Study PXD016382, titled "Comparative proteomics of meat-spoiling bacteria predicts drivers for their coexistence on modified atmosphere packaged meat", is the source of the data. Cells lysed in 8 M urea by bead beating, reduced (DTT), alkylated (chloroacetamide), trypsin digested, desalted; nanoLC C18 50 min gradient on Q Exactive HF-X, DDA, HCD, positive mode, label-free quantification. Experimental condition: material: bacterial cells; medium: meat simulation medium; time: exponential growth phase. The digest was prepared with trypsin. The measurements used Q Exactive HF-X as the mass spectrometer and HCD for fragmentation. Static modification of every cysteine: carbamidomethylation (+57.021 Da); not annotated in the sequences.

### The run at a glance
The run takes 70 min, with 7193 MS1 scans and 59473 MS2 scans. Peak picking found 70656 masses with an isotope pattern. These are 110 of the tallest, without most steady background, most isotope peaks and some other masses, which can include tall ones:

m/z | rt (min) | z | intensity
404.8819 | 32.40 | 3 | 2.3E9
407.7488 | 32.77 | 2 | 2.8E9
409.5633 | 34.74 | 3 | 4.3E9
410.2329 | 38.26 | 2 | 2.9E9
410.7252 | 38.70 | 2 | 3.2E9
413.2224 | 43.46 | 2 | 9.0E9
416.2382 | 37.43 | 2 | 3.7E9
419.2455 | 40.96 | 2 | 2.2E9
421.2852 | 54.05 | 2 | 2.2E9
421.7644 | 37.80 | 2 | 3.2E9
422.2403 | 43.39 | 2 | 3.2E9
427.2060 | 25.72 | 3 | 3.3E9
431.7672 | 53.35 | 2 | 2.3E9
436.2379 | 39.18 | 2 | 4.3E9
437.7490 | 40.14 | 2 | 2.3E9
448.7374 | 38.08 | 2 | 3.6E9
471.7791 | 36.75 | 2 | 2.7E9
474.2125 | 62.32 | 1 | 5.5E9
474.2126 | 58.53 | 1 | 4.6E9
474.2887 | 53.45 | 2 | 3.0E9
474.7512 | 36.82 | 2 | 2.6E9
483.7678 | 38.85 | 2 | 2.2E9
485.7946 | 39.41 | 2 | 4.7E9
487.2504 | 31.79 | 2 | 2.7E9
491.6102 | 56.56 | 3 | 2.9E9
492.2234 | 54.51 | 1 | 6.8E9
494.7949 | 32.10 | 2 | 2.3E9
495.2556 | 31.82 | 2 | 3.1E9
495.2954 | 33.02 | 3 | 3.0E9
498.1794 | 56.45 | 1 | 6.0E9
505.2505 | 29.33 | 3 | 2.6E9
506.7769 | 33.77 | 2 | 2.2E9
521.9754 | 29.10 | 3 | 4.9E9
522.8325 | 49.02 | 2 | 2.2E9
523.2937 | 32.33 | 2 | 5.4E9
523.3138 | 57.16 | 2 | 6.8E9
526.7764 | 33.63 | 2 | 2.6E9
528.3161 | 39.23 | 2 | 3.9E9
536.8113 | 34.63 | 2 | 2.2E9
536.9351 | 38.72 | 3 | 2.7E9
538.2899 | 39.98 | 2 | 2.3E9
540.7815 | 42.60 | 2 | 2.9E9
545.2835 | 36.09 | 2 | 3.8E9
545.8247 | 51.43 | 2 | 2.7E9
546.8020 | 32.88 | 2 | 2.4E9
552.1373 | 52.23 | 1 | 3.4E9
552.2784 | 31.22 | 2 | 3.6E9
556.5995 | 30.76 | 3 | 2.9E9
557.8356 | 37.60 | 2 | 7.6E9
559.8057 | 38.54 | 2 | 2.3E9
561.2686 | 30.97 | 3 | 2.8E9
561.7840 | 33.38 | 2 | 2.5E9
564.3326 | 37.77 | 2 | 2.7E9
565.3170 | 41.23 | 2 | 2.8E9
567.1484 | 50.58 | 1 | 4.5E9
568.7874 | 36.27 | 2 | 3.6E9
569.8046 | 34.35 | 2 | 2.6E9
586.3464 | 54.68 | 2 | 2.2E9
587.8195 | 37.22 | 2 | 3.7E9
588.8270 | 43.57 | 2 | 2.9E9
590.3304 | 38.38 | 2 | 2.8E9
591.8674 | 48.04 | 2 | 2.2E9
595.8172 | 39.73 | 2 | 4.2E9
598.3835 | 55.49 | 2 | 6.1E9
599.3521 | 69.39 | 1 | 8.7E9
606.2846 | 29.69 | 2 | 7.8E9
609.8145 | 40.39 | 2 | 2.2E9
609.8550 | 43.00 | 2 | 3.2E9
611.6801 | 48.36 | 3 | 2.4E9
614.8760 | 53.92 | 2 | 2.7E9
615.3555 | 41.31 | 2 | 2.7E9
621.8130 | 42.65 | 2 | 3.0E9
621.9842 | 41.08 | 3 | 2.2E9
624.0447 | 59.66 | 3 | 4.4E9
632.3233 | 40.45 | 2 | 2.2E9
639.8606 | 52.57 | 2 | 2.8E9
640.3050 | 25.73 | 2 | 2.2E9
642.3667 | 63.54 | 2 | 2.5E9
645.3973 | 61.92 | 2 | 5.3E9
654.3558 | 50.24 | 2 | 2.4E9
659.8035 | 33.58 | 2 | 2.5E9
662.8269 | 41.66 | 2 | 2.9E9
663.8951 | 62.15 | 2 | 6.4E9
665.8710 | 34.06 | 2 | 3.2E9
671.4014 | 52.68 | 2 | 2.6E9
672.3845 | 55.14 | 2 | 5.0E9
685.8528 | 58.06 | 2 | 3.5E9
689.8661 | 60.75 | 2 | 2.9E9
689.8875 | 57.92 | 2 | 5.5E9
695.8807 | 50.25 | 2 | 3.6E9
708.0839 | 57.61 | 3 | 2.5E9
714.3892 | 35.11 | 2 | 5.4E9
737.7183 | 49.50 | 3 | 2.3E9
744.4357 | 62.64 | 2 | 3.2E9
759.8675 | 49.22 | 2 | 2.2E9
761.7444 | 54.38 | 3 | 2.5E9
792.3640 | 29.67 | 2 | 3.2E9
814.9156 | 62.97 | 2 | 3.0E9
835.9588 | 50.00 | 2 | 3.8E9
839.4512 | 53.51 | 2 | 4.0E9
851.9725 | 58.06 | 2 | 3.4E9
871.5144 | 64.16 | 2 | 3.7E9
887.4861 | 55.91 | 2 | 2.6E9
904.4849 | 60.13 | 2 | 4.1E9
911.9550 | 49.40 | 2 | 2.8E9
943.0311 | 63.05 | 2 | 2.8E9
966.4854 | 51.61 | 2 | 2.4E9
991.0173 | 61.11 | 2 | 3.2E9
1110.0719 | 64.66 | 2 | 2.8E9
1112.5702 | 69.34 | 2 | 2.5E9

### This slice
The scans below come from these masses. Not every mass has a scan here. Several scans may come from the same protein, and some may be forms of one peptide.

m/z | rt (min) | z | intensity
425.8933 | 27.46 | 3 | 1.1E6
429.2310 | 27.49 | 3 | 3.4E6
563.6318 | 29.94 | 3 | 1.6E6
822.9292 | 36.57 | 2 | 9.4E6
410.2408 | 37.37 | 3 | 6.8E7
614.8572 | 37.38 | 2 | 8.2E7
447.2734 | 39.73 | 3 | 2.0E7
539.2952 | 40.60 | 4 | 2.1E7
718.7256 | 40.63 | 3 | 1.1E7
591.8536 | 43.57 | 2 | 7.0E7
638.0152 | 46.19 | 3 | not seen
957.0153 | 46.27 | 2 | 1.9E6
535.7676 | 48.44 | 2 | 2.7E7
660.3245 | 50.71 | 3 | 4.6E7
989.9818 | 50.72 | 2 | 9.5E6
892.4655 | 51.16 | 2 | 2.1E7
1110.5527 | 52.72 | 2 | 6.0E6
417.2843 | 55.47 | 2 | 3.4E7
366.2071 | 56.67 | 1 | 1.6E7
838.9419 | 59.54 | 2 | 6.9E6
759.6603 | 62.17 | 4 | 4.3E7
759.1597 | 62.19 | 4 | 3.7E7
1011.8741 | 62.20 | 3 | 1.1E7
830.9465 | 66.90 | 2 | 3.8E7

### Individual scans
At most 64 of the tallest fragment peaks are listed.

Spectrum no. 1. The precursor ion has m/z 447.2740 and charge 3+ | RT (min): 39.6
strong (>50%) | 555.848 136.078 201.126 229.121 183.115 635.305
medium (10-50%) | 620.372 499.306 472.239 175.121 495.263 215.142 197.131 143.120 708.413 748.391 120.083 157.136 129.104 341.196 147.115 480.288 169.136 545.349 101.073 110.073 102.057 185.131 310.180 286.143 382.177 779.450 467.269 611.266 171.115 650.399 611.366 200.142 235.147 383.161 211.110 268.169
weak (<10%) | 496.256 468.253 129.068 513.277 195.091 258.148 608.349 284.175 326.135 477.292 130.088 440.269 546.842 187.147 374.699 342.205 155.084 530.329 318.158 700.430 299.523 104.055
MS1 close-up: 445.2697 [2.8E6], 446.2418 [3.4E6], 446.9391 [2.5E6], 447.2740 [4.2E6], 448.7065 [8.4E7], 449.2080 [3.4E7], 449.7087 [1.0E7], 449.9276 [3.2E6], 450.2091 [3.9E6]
Top hit: VELTPVAVAAGRR picked at isotope +1 (fairly high, 85%); other (very low, 15%)
From: Glutathione reductase (CKN69_06045, A0A7Z8G5L4)
Fragment annotation:
- 175.121: y1
- 700.430: y7
- 499.306: y10 2+
- 555.848: y11 2+
- 620.372: y12 2+
- 229.121: b2
- 342.205: b3
- 440.269: y9-NH3 2+
- 546.842: y11-H2O 2+
- 611.366: y12-H2O 2+
- 211.110: b2-H2O
- 201.126: a2
- 268.169: internal PVA
- 102.057: imm. E

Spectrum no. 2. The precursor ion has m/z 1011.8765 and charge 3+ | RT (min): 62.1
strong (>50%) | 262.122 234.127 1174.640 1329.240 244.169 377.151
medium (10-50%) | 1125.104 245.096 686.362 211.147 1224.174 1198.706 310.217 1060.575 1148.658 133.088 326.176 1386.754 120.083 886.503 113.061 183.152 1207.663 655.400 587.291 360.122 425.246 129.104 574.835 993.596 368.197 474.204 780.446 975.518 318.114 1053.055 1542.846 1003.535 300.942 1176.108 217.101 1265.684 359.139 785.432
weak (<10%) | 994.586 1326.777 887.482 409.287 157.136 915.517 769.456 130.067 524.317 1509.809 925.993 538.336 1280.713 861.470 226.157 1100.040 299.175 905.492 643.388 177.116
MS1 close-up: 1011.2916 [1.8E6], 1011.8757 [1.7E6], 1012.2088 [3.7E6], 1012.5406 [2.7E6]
Top hit: NFDPLVVEGLVEAMKQDGPTLHTNAIPK (high, 99%)
From: Glutathione reductase (CKN69_06045, A0A7Z8G5L4)
Fragment annotation:
- 244.169: y2
- 643.388: y6
- 780.446: y7
- 994.586: y9
- 1148.658: y11
- 574.835: y11 2+
- 861.470: y16 2+
- 925.993: y17 2+
- 975.518: y18 2+
- 1060.575: y20 2+
- 1125.104: y21 2+
- 1174.640: y22 2+
- 1224.174: y23 2+
- 1280.713: y24 2+
- 1329.240: y25 2+
- 1386.754: y26 2+
- 262.122: b2
- 377.151: b3
- 474.204: b4
- 587.291: b5
- 686.362: b6
- 785.432: b7
- 129.104: y1-H2O
- 226.157: y2-H2O
- 245.096: b2-NH3
- 359.139: b3-H2O
- 360.122: b3-NH3
- 234.127: a2
- 183.152: internal PL-CO
- 211.147: internal PL
- 299.175: internal NAI
- 310.217: internal PLV
- 326.176: internal DPL
- 409.287: internal PLVV
- 425.246: internal DPLV
- 120.083: imm. F

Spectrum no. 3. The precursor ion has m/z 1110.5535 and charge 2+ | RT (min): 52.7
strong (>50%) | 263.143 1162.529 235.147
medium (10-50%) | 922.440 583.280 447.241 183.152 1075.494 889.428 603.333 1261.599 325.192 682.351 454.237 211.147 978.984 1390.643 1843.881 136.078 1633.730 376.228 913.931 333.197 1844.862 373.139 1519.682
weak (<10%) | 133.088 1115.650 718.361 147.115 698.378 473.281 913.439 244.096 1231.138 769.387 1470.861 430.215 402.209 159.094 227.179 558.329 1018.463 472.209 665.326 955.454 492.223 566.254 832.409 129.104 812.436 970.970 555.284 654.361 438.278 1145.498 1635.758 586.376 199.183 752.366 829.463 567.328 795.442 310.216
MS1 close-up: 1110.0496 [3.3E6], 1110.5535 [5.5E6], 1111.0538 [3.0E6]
Top hit: VYLPINEEVSGEGNDGVNWK picked at isotope +1 (high, 99%)
From: Uncharacterized protein (CKN69_01125, A0A7Z8G6S8)
Fragment annotation:
- 147.115: y1
- 333.197: y2
- 447.241: y3
- 603.333: y5
- 718.361: y6
- 832.409: y7
- 889.428: y8
- 1075.494: y10
- 1162.529: y11
- 1261.599: y12
- 1390.643: y13
- 1519.682: y14
- 1633.730: y15
- 1843.881: y17
- 922.440: y17 2+
- 978.984: y18 2+
- 263.143: b2
- 376.228: b3
- 473.281: b4
- 829.463: b7
- 129.104: y1-H2O
- 430.215: y3-NH3
- 1145.498: y11-NH3
- 913.439: y17-H2O 2+
- 913.931: y17-NH3 2+
- 812.436: b7-NH3
- 235.147: a2
- 183.152: internal LP-CO
- 211.147: internal LP
- 244.096: internal NE
- 325.192: internal PIN
- 373.139: internal NEE
- 438.278: internal LPIN
- 454.237: internal PINE
- 472.209: internal NEEV
- 583.280: internal PINEE
- 682.351: internal PINEEV
- 136.078: imm. Y
- 159.094: imm. W

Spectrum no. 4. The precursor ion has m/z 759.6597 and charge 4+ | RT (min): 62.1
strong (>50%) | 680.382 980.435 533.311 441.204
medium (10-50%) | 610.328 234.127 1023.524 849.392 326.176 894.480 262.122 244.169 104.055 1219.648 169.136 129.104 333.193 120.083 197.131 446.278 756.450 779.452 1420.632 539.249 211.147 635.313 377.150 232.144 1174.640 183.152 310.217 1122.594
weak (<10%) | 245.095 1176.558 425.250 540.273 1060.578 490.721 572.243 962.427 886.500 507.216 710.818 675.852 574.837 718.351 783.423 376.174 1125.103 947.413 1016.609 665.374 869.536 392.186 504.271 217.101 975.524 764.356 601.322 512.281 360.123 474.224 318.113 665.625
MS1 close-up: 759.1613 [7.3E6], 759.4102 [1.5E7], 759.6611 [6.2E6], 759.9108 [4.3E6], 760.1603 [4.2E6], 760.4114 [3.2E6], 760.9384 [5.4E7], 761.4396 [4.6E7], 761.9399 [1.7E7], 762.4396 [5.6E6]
Top hit: NFDPLVVEGLVEAMKQDGPTLHTNAIPK picked at isotope +2 (fairly high, 90%)
From: Glutathione reductase (CKN69_06045, A0A7Z8G5L4)
Fragment annotation:
- 244.169: y2
- 574.837: y11 2+
- 975.524: y18 2+
- 1060.578: y20 2+
- 1125.103: y21 2+
- 1174.640: y22 2+
- 783.423: y22 3+
- 886.500: y25 3+
- 262.122: b2
- 377.150: b3
- 129.104: y1-H2O
- 245.095: b2-NH3
- 360.123: b3-NH3
- 234.127: a2
- 310.217: internal PLV
- 326.176: internal DPL
- 104.055: imm. M
- 120.083: imm. F

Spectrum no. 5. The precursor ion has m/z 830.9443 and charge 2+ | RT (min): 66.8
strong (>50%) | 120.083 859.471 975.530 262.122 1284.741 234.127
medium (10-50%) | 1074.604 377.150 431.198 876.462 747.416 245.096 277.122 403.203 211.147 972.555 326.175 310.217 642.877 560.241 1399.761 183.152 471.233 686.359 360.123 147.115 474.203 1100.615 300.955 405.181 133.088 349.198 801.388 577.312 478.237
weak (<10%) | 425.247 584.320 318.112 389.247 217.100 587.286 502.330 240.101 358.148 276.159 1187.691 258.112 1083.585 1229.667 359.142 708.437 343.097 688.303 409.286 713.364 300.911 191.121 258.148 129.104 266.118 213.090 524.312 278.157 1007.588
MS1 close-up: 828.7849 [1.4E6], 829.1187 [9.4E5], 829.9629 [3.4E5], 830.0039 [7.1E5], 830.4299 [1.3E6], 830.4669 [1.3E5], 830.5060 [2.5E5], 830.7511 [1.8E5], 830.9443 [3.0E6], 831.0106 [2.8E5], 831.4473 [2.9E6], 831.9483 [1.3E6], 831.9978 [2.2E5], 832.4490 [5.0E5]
Compared with scan 2, this peptide measures about 1372.73 Da lighter. Recurring here: scan 2's b2, b3, b4, b5 and b6. Shifted by that mass, divided by the ion's charge: that scan's y25 2+ to 642.877 (y12 2+ here).
Top hit: NFDPLVVEGLVEAMK (high, 99%)
From: Glutathione reductase (CKN69_06045, A0A7Z8G5L4)
Fragment annotation:
- 147.115: y1
- 278.157: y2
- 349.198: y3
- 478.237: y4
- 577.312: y5
- 747.416: y7
- 876.462: y8
- 975.530: y9
- 1074.604: y10
- 1187.691: y11
- 1284.741: y12
- 642.877: y12 2+
- 1399.761: y13
- 262.122: b2
- 377.150: b3
- 474.203: b4
- 587.286: b5
- 686.359: b6
- 129.104: y1-H2O
- 245.096: b2-NH3
- 359.142: b3-H2O
- 360.123: b3-NH3
- 234.127: a2
- 183.152: internal PL-CO
- 211.147: internal PL
- 213.090: internal DP
- 310.217: internal PLV
- 326.175: internal DPL
- 409.286: internal PLVV
- 425.247: internal DPLV
- 431.198: internal VEAM
- 120.083: imm. F

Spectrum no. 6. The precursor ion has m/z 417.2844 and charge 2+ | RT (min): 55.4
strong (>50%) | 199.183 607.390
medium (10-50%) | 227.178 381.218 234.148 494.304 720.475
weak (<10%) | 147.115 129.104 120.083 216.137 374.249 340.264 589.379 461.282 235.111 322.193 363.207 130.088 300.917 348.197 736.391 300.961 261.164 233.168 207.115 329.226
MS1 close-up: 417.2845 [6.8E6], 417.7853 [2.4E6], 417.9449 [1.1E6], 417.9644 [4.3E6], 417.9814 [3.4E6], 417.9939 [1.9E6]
Top hit: LILLFSK (high, 98%)
From: Uncharacterized protein (CKN69_01125, A0A7Z8G6S8)
Fragment annotation:
- 147.115: y1
- 234.148: y2
- 381.218: y3
- 494.304: y4
- 607.390: y5
- 720.475: y6
- 227.178: b2
- 340.264: b3
- 129.104: y1-H2O
- 130.088: y1-NH3
- 216.137: y2-H2O
- 363.207: y3-H2O
- 589.379: y5-H2O
- 199.183: a2
- 207.115: internal FS-CO
- 233.168: internal LF-CO
- 235.111: internal FS
- 261.164: internal LF
- 348.197: internal LFS
- 374.249: internal LLF
- 461.282: internal LLFS
- 120.083: imm. F

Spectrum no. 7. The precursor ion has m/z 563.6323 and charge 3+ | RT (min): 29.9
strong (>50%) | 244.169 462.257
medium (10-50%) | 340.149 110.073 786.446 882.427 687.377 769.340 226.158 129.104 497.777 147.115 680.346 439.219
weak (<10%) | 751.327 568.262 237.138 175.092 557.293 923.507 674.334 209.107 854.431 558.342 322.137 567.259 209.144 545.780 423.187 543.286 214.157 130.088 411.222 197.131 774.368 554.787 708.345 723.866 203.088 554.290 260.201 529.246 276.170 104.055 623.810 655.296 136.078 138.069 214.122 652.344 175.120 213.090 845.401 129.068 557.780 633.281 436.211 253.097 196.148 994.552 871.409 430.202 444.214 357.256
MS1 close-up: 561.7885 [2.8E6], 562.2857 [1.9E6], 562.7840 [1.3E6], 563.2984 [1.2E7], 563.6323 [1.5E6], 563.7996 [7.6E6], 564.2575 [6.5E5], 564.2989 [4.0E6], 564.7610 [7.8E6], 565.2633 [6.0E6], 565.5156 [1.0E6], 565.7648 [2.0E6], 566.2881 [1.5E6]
Top hit: QIVTDQENDQKELK picked at isotope +1 (fairly high, 90%)
From: Peptidoglycan DD-metalloendopeptidase family protein (MX635_11895, A0AAW8RF44)
Fragment annotation:
- 147.115: y1
- 260.201: y2
- 623.810: y10 2+
- 674.334: y11 2+
- 723.866: y12 2+
- 129.104: y1-H2O
- 130.088: y1-NH3
- 557.780: y9-NH3 2+
- 214.157: a2

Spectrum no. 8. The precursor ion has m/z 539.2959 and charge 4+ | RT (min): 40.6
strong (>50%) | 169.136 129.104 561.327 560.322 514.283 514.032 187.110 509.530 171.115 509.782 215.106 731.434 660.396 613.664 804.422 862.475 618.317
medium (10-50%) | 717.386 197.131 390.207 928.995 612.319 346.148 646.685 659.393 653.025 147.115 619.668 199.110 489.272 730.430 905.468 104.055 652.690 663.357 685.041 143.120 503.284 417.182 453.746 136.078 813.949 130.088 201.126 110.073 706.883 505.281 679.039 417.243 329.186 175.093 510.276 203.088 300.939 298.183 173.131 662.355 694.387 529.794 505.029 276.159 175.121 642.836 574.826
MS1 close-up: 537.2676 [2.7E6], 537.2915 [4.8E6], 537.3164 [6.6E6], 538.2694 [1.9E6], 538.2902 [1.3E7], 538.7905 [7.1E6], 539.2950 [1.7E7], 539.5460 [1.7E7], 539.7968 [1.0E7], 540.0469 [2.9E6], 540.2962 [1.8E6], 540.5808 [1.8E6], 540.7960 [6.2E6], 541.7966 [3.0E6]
Top hit: TPVTETLKLEHTSVEVNEK (high, 99%)
From: Glutathione reductase (CKN69_06045, A0A7Z8G5L4)
Fragment annotation:
- 147.115: y1
- 276.159: y2
- 390.207: y3
- 489.272: y4
- 618.317: y5
- 717.386: y6
- 804.422: y7
- 905.468: y8
- 642.836: y11 2+
- 706.883: y12 2+
- 813.949: y14 2+
- 928.995: y16 2+
- 619.668: y16 3+
- 652.690: y17 3+
- 685.041: y18 3+
- 514.032: y18 4+
- 199.110: b2
- 298.183: b3
- 129.104: y1-H2O
- 130.088: y1-NH3
- 171.115: a2
- 110.073: imm. H
- 514.283: y18 4+ 13C
- 653.025: y17 3+ 13C
Probably co-isolated: DVMAVGISQR (2+), giving y1 175.121, b2 215.106, b3 346.148, b4 417.182, y5 560.322, y6 659.393, y7 730.430

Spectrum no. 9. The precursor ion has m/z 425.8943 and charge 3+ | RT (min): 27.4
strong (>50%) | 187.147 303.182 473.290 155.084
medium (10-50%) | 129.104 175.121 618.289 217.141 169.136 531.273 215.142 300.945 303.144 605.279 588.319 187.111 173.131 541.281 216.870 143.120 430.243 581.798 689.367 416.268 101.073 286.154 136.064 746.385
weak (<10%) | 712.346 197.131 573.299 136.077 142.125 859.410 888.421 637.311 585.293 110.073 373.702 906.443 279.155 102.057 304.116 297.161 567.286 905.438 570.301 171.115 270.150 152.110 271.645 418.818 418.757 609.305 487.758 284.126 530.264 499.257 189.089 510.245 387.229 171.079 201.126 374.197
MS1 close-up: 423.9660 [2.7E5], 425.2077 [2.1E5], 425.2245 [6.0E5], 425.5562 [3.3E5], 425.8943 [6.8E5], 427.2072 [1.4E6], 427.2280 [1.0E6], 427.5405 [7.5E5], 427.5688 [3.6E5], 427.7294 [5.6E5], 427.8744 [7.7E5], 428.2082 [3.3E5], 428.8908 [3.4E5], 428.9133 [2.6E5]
Top hit: LTSDLKAEQDR (fairly high, 95%)
From: Peptidoglycan DD-metalloendopeptidase family protein (MX635_11895, A0AAW8RF44)
Fragment annotation:
- 175.121: y1
- 618.289: y5
- 746.385: y6
- 373.702: y6 2+
- 430.243: y7 2+
- 487.758: y8 2+
- 531.273: y9 2+
- 581.798: y10 2+
- 215.142: b2
- 197.131: b2-H2O
- 187.147: a2
- 304.116: internal TSD
- 101.073: imm. Q
- 102.057: imm. E

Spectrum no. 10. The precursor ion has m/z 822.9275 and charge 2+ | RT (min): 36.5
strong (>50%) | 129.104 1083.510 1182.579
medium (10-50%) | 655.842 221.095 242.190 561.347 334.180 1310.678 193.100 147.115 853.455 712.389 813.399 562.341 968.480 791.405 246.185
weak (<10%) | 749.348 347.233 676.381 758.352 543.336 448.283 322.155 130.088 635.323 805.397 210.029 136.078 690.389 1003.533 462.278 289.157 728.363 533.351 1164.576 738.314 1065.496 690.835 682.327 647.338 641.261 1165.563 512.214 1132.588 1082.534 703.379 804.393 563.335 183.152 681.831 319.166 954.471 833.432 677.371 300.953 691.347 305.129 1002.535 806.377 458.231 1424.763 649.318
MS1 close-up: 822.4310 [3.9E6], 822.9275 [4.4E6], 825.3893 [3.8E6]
Top hit: GYIKVDDYQNTTVK picked at isotope +1 (high, 99%)
From: a variant or close relative of Glutathione reductase (CKN69_06045, A0A7Z8G5L4)
Fragment annotation:
- 147.115: y1
- 246.185: y2
- 347.233: y3
- 448.283: y4
- 690.389: y6
- 853.455: y7
- 968.480: y8
- 1083.510: y9
- 1182.579: y10
- 1310.678: y11
- 655.842: y11 2+
- 712.389: y12 2+
- 221.095: b2
- 334.180: b3
- 462.278: b4
- 561.347: b5
- 676.381: b6
- 791.405: b7
- 954.471: b8
- 1082.534: b9
- 649.318: b11 2+
- 129.104: y1-H2O
- 130.088: y1-NH3
- 1164.576: y10-H2O
- 1165.563: y10-NH3
- 703.379: y12-H2O 2+
- 543.336: b5-H2O
- 1065.496: b9-NH3
- 690.835: b12-H2O 2+
- 193.100: a2
- 533.351: a5
- 242.190: internal IK
- 458.231: internal KVDD
- 136.078: imm. Y

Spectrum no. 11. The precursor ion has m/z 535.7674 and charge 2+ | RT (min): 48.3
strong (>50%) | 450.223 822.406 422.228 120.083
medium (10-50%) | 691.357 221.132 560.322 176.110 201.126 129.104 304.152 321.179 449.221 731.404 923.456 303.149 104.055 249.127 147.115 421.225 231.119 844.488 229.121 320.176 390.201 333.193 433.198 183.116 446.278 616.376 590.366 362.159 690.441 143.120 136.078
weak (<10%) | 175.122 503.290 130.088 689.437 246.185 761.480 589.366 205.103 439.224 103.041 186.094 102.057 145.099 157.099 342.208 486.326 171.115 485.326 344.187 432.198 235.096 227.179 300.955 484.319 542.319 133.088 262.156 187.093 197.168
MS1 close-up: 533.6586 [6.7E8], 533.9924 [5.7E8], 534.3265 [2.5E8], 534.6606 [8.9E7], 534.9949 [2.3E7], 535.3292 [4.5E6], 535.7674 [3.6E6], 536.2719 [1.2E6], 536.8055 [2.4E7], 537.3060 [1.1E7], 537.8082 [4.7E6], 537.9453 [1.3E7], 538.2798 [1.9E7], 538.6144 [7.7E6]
Top hit: FTMMNLASR (high, 99%)
From: Uncharacterized protein (CKN69_01125, A0A7Z8G6S8)
Fragment annotation:
- 175.122: y1
- 262.156: y2
- 333.193: y3
- 446.278: y4
- 560.322: y5
- 822.406: y7
- 923.456: y8
- 249.127: b2
- 231.119: b2-H2O
- 362.159: b3-H2O
- 221.132: a2
- 104.055: imm. M
- 120.083: imm. F

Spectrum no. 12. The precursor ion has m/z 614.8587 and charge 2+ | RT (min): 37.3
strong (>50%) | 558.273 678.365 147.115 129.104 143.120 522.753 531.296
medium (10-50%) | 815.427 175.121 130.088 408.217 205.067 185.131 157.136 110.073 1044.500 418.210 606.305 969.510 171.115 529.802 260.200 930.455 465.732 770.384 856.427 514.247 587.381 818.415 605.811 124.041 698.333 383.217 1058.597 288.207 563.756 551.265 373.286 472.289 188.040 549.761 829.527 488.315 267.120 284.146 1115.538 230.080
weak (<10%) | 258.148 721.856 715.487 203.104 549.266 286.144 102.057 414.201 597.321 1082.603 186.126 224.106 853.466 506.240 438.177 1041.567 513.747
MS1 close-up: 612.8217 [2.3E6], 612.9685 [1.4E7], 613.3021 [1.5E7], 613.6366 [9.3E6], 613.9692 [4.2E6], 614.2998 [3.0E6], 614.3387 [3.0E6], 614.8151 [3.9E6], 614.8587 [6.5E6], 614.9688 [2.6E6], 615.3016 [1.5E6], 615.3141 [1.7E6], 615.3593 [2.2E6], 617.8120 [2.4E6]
Top hit: GLDNNKVDLIK (high, 99%)
From: Glutathione reductase (CKN69_06045, A0A7Z8G5L4)
Fragment annotation:
- 147.115: y1
- 260.200: y2
- 373.286: y3
- 488.315: y4
- 587.381: y5
- 715.487: y6
- 829.527: y7
- 472.289: y8 2+
- 1058.597: y9
- 529.802: y9 2+
- 171.115: b2
- 286.144: b3
- 856.427: b8
- 969.510: b9
- 1082.603: b10
- 129.104: y1-H2O
- 130.088: y1-NH3
- 1041.567: y9-NH3
- 143.120: a2
- 258.148: a3

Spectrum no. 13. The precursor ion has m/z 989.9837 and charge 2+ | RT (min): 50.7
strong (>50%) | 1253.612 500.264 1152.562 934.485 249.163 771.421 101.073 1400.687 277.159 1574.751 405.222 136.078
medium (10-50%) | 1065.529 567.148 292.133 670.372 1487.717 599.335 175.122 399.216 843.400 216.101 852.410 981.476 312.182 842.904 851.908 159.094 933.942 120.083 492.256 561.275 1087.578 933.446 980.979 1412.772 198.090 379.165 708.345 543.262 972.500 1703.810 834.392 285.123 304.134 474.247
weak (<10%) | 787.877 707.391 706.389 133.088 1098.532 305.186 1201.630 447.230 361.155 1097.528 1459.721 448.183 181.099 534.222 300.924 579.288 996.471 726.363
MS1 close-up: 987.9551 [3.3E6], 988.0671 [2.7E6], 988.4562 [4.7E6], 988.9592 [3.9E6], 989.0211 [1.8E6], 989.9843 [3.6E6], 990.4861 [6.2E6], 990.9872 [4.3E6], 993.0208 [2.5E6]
Top hit: IYQSSFTSMYTAVTSHR (high, 99%)
From: Glutathione reductase (CKN69_06045, A0A7Z8G5L4)
Fragment annotation:
- 175.122: y1
- 312.182: y2
- 399.216: y3
- 500.264: y4
- 599.335: y5
- 670.372: y6
- 771.421: y7
- 934.485: y8
- 1065.529: y9
- 1152.562: y10
- 1253.612: y11
- 1400.687: y12
- 1487.717: y13
- 1574.751: y14
- 787.877: y14 2+
- 851.908: y15 2+
- 933.446: y16 2+
- 277.159: b2
- 405.222: b3
- 492.256: b4
- 579.288: b5
- 726.363: b6
- 842.904: y15-H2O 2+
- 843.400: y15-NH3 2+
- 561.275: b5-H2O
- 708.345: b6-H2O
- 249.163: a2
- 980.979: precursor-H2O 2+
- 981.476: precursor-NH3 2+
- 198.090: internal QS-H2O
- 216.101: internal QS
- 292.133: internal YQ
- 361.155: internal YQS-H2O
- 379.165: internal YQS
- 101.073: imm. Q
- 120.083: imm. F
- 136.078: imm. Y
- 852.410: y15 2+ 13C
- 933.942: y16 2+ 13C

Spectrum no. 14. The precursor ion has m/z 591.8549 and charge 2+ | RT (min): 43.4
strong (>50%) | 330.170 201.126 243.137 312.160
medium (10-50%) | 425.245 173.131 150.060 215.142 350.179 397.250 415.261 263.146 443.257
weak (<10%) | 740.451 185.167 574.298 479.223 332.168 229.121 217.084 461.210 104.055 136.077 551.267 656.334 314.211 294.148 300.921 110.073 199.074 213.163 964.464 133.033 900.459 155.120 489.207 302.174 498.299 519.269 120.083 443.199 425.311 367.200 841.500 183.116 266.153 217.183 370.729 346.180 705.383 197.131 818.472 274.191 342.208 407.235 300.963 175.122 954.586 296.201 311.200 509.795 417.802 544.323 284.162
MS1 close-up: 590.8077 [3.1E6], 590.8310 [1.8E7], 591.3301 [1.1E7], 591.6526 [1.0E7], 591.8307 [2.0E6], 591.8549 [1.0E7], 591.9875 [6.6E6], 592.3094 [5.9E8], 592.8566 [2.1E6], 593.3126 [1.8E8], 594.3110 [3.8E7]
Top hit: VELTPVAVAAGR (fairly high, 90%)
From: Glutathione reductase (CKN69_06045, A0A7Z8G5L4)
Fragment annotation:
- 175.122: y1
- 544.323: y6
- 740.451: y8
- 370.729: y8 2+
- 841.500: y9
- 954.586: y10
- 229.121: b2
- 342.208: b3
- 443.257: b4
- 425.245: b4-H2O
- 201.126: a2
- 314.211: a3
- 415.261: a4

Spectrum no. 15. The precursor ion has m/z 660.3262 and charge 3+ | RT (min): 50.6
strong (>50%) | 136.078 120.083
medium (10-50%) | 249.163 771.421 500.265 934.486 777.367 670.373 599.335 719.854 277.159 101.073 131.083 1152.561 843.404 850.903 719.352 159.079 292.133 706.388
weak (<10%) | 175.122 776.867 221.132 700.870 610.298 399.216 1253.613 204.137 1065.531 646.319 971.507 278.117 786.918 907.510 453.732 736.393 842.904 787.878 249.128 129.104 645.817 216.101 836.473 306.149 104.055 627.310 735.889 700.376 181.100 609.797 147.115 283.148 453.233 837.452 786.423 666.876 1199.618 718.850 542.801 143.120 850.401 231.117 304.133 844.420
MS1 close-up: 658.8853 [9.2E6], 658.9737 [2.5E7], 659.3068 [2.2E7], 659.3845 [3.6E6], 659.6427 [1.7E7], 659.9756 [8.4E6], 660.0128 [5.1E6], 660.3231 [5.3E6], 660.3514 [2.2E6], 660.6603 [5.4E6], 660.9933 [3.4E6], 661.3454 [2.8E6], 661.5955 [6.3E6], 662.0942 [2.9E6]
Same neutral mass as scan 13, at another charge and at about the same time. Recurring here: that scan's y5, y6, y7, y8, y9, y10, y11 and y14 2+.
Top hit: IYQSSFTSMYTAVTSHR (high, 99%)
From: Glutathione reductase (CKN69_06045, A0A7Z8G5L4)
Fragment annotation:
- 175.122: y1
- 399.216: y3
- 500.265: y4
- 599.335: y5
- 670.373: y6
- 771.421: y7
- 934.486: y8
- 1065.531: y9
- 1152.561: y10
- 1253.613: y11
- 627.310: y11 2+
- 787.878: y14 2+
- 277.159: b2
- 842.904: y15-H2O 2+
- 249.163: a2
- 216.101: internal QS
- 221.132: internal FT-CO
- 231.117: internal FT-H2O
- 249.128: internal FT
- 292.133: internal YQ
- 101.073: imm. Q
- 104.055: imm. M
- 120.083: imm. F
- 136.078: imm. Y
- 843.404: y15-H2O 2+ 13C
Probably co-isolated: SAFTTASIDLGAHPEYLGK (3+), giving y1 147.115, b2 159.079, y2 204.137, b3 306.149, y6 706.388, y9 971.507, y11 1199.618

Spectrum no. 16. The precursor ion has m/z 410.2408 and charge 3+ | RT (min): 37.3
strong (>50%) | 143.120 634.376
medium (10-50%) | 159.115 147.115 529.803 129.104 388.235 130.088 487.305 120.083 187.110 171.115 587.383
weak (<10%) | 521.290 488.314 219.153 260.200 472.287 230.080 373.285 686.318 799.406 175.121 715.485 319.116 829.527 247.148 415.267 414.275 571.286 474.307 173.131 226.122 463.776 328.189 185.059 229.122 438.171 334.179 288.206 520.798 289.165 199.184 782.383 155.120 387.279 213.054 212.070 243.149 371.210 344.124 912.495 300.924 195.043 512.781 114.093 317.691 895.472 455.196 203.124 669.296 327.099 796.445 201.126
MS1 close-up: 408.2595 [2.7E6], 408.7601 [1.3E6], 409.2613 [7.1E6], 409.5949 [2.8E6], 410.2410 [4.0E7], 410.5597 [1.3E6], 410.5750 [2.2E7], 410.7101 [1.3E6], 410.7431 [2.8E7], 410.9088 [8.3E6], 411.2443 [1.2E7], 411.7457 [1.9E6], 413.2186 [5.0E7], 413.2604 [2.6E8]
Same neutral mass as scan 12, at another charge and at about the same time. Shared peaks include that scan's y2, y3, y4, y5, y6, y7, y8 2+ and y9 2+.
Top hit: GLDNNKVDLIK (high, 99%)
From: Glutathione reductase (CKN69_06045, A0A7Z8G5L4)
Fragment annotation:
- 147.115: y1
- 260.200: y2
- 373.285: y3
- 488.314: y4
- 587.383: y5
- 715.485: y6
- 829.527: y7
- 415.267: y7 2+
- 472.287: y8 2+
- 529.803: y9 2+
- 171.115: b2
- 129.104: y1-H2O
- 130.088: y1-NH3
- 463.776: y8-NH3 2+
- 520.798: y9-H2O 2+
- 521.290: y9-NH3 2+
- 143.120: a2
- 201.126: internal LD-CO
- 229.122: internal LD
- 230.080: internal DN
- 243.149: internal NK
- 328.189: internal VDL
- 344.124: internal DNN
Probably co-isolated: SVFVVNR (2+), giving y1 175.121, b2 187.110, y2 289.165, b3 334.179, y3 388.235, y4 487.305, y5 634.376

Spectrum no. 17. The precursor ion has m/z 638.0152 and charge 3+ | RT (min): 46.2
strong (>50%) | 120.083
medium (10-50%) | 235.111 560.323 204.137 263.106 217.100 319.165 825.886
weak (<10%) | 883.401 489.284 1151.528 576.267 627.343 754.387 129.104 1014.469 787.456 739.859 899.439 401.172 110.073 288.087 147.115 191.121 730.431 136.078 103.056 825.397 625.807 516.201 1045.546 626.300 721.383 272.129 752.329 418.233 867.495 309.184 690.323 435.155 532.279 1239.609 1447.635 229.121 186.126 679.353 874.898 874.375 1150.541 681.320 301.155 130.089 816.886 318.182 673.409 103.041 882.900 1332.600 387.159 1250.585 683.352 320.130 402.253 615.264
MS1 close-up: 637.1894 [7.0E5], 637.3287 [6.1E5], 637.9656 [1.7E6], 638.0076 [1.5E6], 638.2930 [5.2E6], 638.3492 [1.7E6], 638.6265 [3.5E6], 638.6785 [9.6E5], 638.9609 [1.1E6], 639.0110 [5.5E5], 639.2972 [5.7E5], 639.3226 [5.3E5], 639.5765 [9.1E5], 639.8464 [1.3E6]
Top hit: KYDYIAIGGGSGGIASINR (fairly high, 90%)
From: Glutathione reductase (CKN69_06045, A0A7Z8G5L4)
Fragment annotation:
- 402.253: y3
- 489.284: y4
- 560.323: y5
- 673.409: y6
- 730.431: y7
- 787.456: y8
- 1045.546: y12
- 683.352: b5
- 754.387: b6
- 1239.609: b13
- 136.078: imm. Y

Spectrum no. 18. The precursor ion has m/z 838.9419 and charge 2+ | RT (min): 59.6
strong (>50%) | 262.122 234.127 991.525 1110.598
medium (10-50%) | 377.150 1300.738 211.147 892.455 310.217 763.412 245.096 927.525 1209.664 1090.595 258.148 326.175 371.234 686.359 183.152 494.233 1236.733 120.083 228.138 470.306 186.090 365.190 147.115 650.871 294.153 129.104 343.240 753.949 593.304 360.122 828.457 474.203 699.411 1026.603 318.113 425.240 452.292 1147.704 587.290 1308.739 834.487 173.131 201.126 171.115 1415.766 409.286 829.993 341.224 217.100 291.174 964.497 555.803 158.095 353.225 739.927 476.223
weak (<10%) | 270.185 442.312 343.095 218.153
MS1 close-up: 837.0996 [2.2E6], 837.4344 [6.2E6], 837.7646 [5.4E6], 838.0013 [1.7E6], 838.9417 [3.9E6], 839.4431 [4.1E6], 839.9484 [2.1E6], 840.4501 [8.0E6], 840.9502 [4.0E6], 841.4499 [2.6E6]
Relative to scan 5, this peptide measures about 16.00 Da heavier. The peaks in common include scan 5's b2, b3, b4, b5, b6 and y1. Moved by the same mass: scan 5's y2 to 294.153, y3 to 365.190, y4 to 494.233, y5 to 593.304, y7 to 763.412.
Top hit: NFDPLVVEGLVEAM(ox)K (high, 99%)
From: Glutathione reductase (CKN69_06045, A0A7Z8G5L4)
Fragment annotation:
- 147.115: y1
- 294.153: y2
- 365.190: y3
- 494.233: y4
- 593.304: y5
- 763.412: y7
- 892.455: y8
- 991.525: y9
- 1090.595: y10
- 1300.738: y12
- 650.871: y12 2+
- 1415.766: y13
- 262.122: b2
- 377.150: b3
- 474.203: b4
- 587.290: b5
- 686.359: b6
- 129.104: y1-H2O
- 476.223: y4-H2O
- 699.411: y7-CH4SO
- 828.457: y8-CH4SO
- 927.525: y9-CH4SO
- 1026.603: y10-CH4SO
- 1236.733: y12-CH4SO
- 245.096: b2-NH3
- 360.122: b3-NH3
- 234.127: a2
- 171.115: internal GL
- 183.152: internal PL-CO
- 211.147: internal PL
- 270.185: internal GLV
- 310.217: internal PLV
- 326.175: internal DPL
- 409.286: internal PLVV
- 120.083: imm. F

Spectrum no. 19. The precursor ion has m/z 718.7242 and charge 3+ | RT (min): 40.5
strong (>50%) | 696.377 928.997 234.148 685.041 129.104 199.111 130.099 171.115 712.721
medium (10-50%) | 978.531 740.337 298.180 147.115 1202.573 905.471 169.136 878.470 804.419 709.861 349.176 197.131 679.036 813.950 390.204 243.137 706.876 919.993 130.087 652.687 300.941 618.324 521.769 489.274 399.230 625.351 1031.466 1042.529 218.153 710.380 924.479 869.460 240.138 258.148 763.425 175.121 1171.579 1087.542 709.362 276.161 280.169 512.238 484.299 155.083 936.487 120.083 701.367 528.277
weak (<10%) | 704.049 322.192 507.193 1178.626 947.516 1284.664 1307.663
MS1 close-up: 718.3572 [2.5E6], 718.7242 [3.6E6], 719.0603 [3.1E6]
Same neutral mass as scan 8, at another charge and at about the same time. Recurring here: that scan's y5, y7, y8, y12 2+, y14 2+, y16 2+, y17 3+ and y18 3+.
Top hit: TPVTETLKLEHTSVEVNEK (high, 99%)
From: Glutathione reductase (CKN69_06045, A0A7Z8G5L4)
Fragment annotation:
- 147.115: y1
- 276.161: y2
- 390.204: y3
- 489.274: y4
- 618.324: y5
- 804.419: y7
- 905.471: y8
- 1042.529: y9
- 521.769: y9 2+
- 1171.579: y10
- 1284.664: y11
- 706.876: y12 2+
- 763.425: y13 2+
- 813.950: y14 2+
- 878.470: y15 2+
- 928.997: y16 2+
- 978.531: y17 2+
- 652.687: y17 3+
- 685.041: y18 3+
- 199.111: b2
- 298.180: b3
- 399.230: b4
- 528.277: b5
- 625.351: b11 2+
- 129.104: y1-H2O
- 130.087: y1-NH3
- 258.148: y2-H2O
- 869.460: y15-H2O 2+
- 919.993: y16-H2O 2+
- 280.169: b3-H2O
- 171.115: a2
- 712.721: precursor-H2O 3+
- 169.136: internal PV-CO
- 197.131: internal PV
- 243.137: internal LE

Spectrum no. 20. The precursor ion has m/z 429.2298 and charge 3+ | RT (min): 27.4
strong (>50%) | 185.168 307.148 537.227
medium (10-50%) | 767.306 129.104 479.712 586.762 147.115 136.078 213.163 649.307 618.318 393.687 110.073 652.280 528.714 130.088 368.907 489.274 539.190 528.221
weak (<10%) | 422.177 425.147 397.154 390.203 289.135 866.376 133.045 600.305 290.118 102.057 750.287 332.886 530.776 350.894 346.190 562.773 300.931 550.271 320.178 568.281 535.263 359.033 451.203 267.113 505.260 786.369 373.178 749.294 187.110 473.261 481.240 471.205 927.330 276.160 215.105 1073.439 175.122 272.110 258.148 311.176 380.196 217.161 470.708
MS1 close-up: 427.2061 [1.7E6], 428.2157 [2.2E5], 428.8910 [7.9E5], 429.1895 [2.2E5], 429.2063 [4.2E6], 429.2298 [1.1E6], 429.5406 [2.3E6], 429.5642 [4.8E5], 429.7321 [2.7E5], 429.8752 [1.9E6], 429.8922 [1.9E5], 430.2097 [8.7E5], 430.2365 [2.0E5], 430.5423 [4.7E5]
Top hit: LEHTSVEVNEK picked at isotope +1 (fairly high, 90%)
From: Glutathione reductase (CKN69_06045, A0A7Z8G5L4)
Fragment annotation:
- 147.115: y1
- 276.160: y2
- 390.203: y3
- 489.274: y4
- 618.318: y5
- 380.196: b3
- 568.281: b5
- 505.260: b9 2+
- 129.104: y1-H2O
- 130.088: y1-NH3
- 258.148: y2-H2O
- 373.178: y3-NH3
- 600.305: y5-H2O
- 550.271: b5-H2O
- 102.057: imm. E
- 110.073: imm. H

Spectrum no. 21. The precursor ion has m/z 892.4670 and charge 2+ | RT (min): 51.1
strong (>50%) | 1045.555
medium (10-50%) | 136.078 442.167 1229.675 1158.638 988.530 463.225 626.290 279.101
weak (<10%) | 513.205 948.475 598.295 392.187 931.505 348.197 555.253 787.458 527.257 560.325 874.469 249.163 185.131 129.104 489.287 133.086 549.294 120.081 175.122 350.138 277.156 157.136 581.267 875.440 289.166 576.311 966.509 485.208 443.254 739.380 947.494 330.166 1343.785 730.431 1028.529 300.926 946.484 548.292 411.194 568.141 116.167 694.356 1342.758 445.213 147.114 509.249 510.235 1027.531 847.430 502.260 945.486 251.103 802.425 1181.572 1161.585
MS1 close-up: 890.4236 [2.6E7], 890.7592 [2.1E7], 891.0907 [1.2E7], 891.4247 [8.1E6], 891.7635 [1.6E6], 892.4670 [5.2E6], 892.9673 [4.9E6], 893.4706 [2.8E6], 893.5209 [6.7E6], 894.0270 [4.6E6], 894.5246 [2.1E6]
Compared with scan 17, the neutral mass is about 128.10 Da lighter. The peaks in common include scan 17's y4, y5, y7, y8 and y12. Moved by the same mass: scan 17's b5 to 555.253 (b4 here), b6 to 626.290 (b5 here).
Top hit: YDYIAIGGGSGGIASINR (high, 99%)
From: Glutathione reductase (CKN69_06045, A0A7Z8G5L4)
Fragment annotation:
- 175.122: y1
- 289.166: y2
- 489.287: y4
- 560.325: y5
- 730.431: y7
- 787.458: y8
- 931.505: y10
- 988.530: y11
- 1045.555: y12
- 1158.638: y13
- 1229.675: y14
- 1342.758: y15
- 279.101: b2
- 442.167: b3
- 555.253: b4
- 626.290: b5
- 739.380: b6
- 1028.529: y12-NH3
- 802.425: y17-NH3 2+
- 251.103: a2
- 527.257: a4
- 598.295: a5
- 157.136: internal IA-CO
- 185.131: internal IA
- 348.197: internal YIA
- 392.187: internal DYI
- 463.225: internal DYIA
- 136.078: imm. Y

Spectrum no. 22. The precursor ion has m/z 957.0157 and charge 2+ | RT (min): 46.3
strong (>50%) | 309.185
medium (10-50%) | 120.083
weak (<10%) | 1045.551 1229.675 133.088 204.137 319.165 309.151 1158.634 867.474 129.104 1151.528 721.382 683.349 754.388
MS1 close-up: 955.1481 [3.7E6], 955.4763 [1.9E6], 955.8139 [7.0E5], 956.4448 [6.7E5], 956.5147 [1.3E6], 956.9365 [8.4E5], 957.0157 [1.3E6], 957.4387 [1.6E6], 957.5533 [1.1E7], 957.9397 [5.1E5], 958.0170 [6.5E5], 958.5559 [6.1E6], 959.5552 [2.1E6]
Top hit: KYDYIAIGGGSGGIASINR picked at isotope +1 (low, 60%); other (low, 40%)
From: Glutathione reductase (CKN69_06045, A0A7Z8G5L4), if the peptide is right
Fragment annotation:
- 1045.551: y12
- 1158.634: y13
- 1229.675: y14
- 683.349: b5
- 754.388: b6
- 867.474: b7

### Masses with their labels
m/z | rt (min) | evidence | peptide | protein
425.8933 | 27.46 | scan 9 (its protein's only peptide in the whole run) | LTSDLKAEQDR | Peptidoglycan DD-metalloendopeptidase family protein (A0AAW8RF44) (rests on one peptide)
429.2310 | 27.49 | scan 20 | LEHTSVEVNEK picked at isotope +1 | Glutathione reductase (A0A7Z8G5L4)
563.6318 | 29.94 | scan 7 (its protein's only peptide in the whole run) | QIVTDQENDQKELK picked at isotope +1 | Peptidoglycan DD-metalloendopeptidase family protein (A0AAW8RF44) (rests on one peptide)
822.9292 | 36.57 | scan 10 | GYIKVDDYQNTTVK picked at isotope +1 | a variant or close relative of Glutathione reductase (A0A7Z8G5L4)
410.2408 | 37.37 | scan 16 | GLDNNKVDLIK | Glutathione reductase (A0A7Z8G5L4)
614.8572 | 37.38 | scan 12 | GLDNNKVDLIK | Glutathione reductase (A0A7Z8G5L4)
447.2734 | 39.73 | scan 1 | VELTPVAVAAGRR picked at isotope +1 | Glutathione reductase (A0A7Z8G5L4)
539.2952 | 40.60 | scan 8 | TPVTETLKLEHTSVEVNEK | Glutathione reductase (A0A7Z8G5L4)
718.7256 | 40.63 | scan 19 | TPVTETLKLEHTSVEVNEK | Glutathione reductase (A0A7Z8G5L4)
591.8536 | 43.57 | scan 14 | VELTPVAVAAGR | Glutathione reductase (A0A7Z8G5L4)
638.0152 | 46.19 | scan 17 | KYDYIAIGGGSGGIASINR | Glutathione reductase (A0A7Z8G5L4)
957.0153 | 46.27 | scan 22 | KYDYIAIGGGSGGIASINR picked at isotope +1 (uncertain) | Glutathione reductase (A0A7Z8G5L4), if the peptide is right
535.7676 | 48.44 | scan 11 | FTMMNLASR | Uncharacterized protein (A0A7Z8G6S8)
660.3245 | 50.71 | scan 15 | IYQSSFTSMYTAVTSHR | Glutathione reductase (A0A7Z8G5L4)
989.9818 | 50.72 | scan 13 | IYQSSFTSMYTAVTSHR | Glutathione reductase (A0A7Z8G5L4)
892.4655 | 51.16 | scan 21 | YDYIAIGGGSGGIASINR | Glutathione reductase (A0A7Z8G5L4)
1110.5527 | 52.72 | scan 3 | VYLPINEEVSGEGNDGVNWK picked at isotope +1 | Uncharacterized protein (A0A7Z8G6S8)
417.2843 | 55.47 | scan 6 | LILLFSK | Uncharacterized protein (A0A7Z8G6S8)
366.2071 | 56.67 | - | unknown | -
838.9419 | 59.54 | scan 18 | NFDPLVVEGLVEAM(ox)K | Glutathione reductase (A0A7Z8G5L4)
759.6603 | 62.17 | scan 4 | NFDPLVVEGLVEAMKQDGPTLHTNAIPK picked at isotope +2 | Glutathione reductase (A0A7Z8G5L4)
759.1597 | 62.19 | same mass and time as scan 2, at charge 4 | NFDPLVVEGLVEAMKQDGPTLHTNAIPK | Glutathione reductase (A0A7Z8G5L4)
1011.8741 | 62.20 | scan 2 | NFDPLVVEGLVEAMKQDGPTLHTNAIPK | Glutathione reductase (A0A7Z8G5L4)
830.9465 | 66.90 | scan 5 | NFDPLVVEGLVEAMK | Glutathione reductase (A0A7Z8G5L4)

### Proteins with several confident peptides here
- Scans 1, 2, 4, 5, 8, 10, 12, 13, 14, 15, 16, 17, 18, 19, 20 and 21: 11 peptides of Glutathione reductase (CKN69_06045, A0A7Z8G5L4) or of its close relatives. Scan 22 may belong here too.
- Scans 3, 6 and 11: 3 peptides of Uncharacterized protein (CKN69_01125, A0A7Z8G6S8). These scans cover residues 6-14, 63-82 and 125-131 of its 145 residues.
- Scans 7 and 9: 2 peptides of Peptidoglycan DD-metalloendopeptidase family protein (MX635_11895, A0AAW8RF44). These scans cover residues 167-180 and 249-259 of its 433 residues.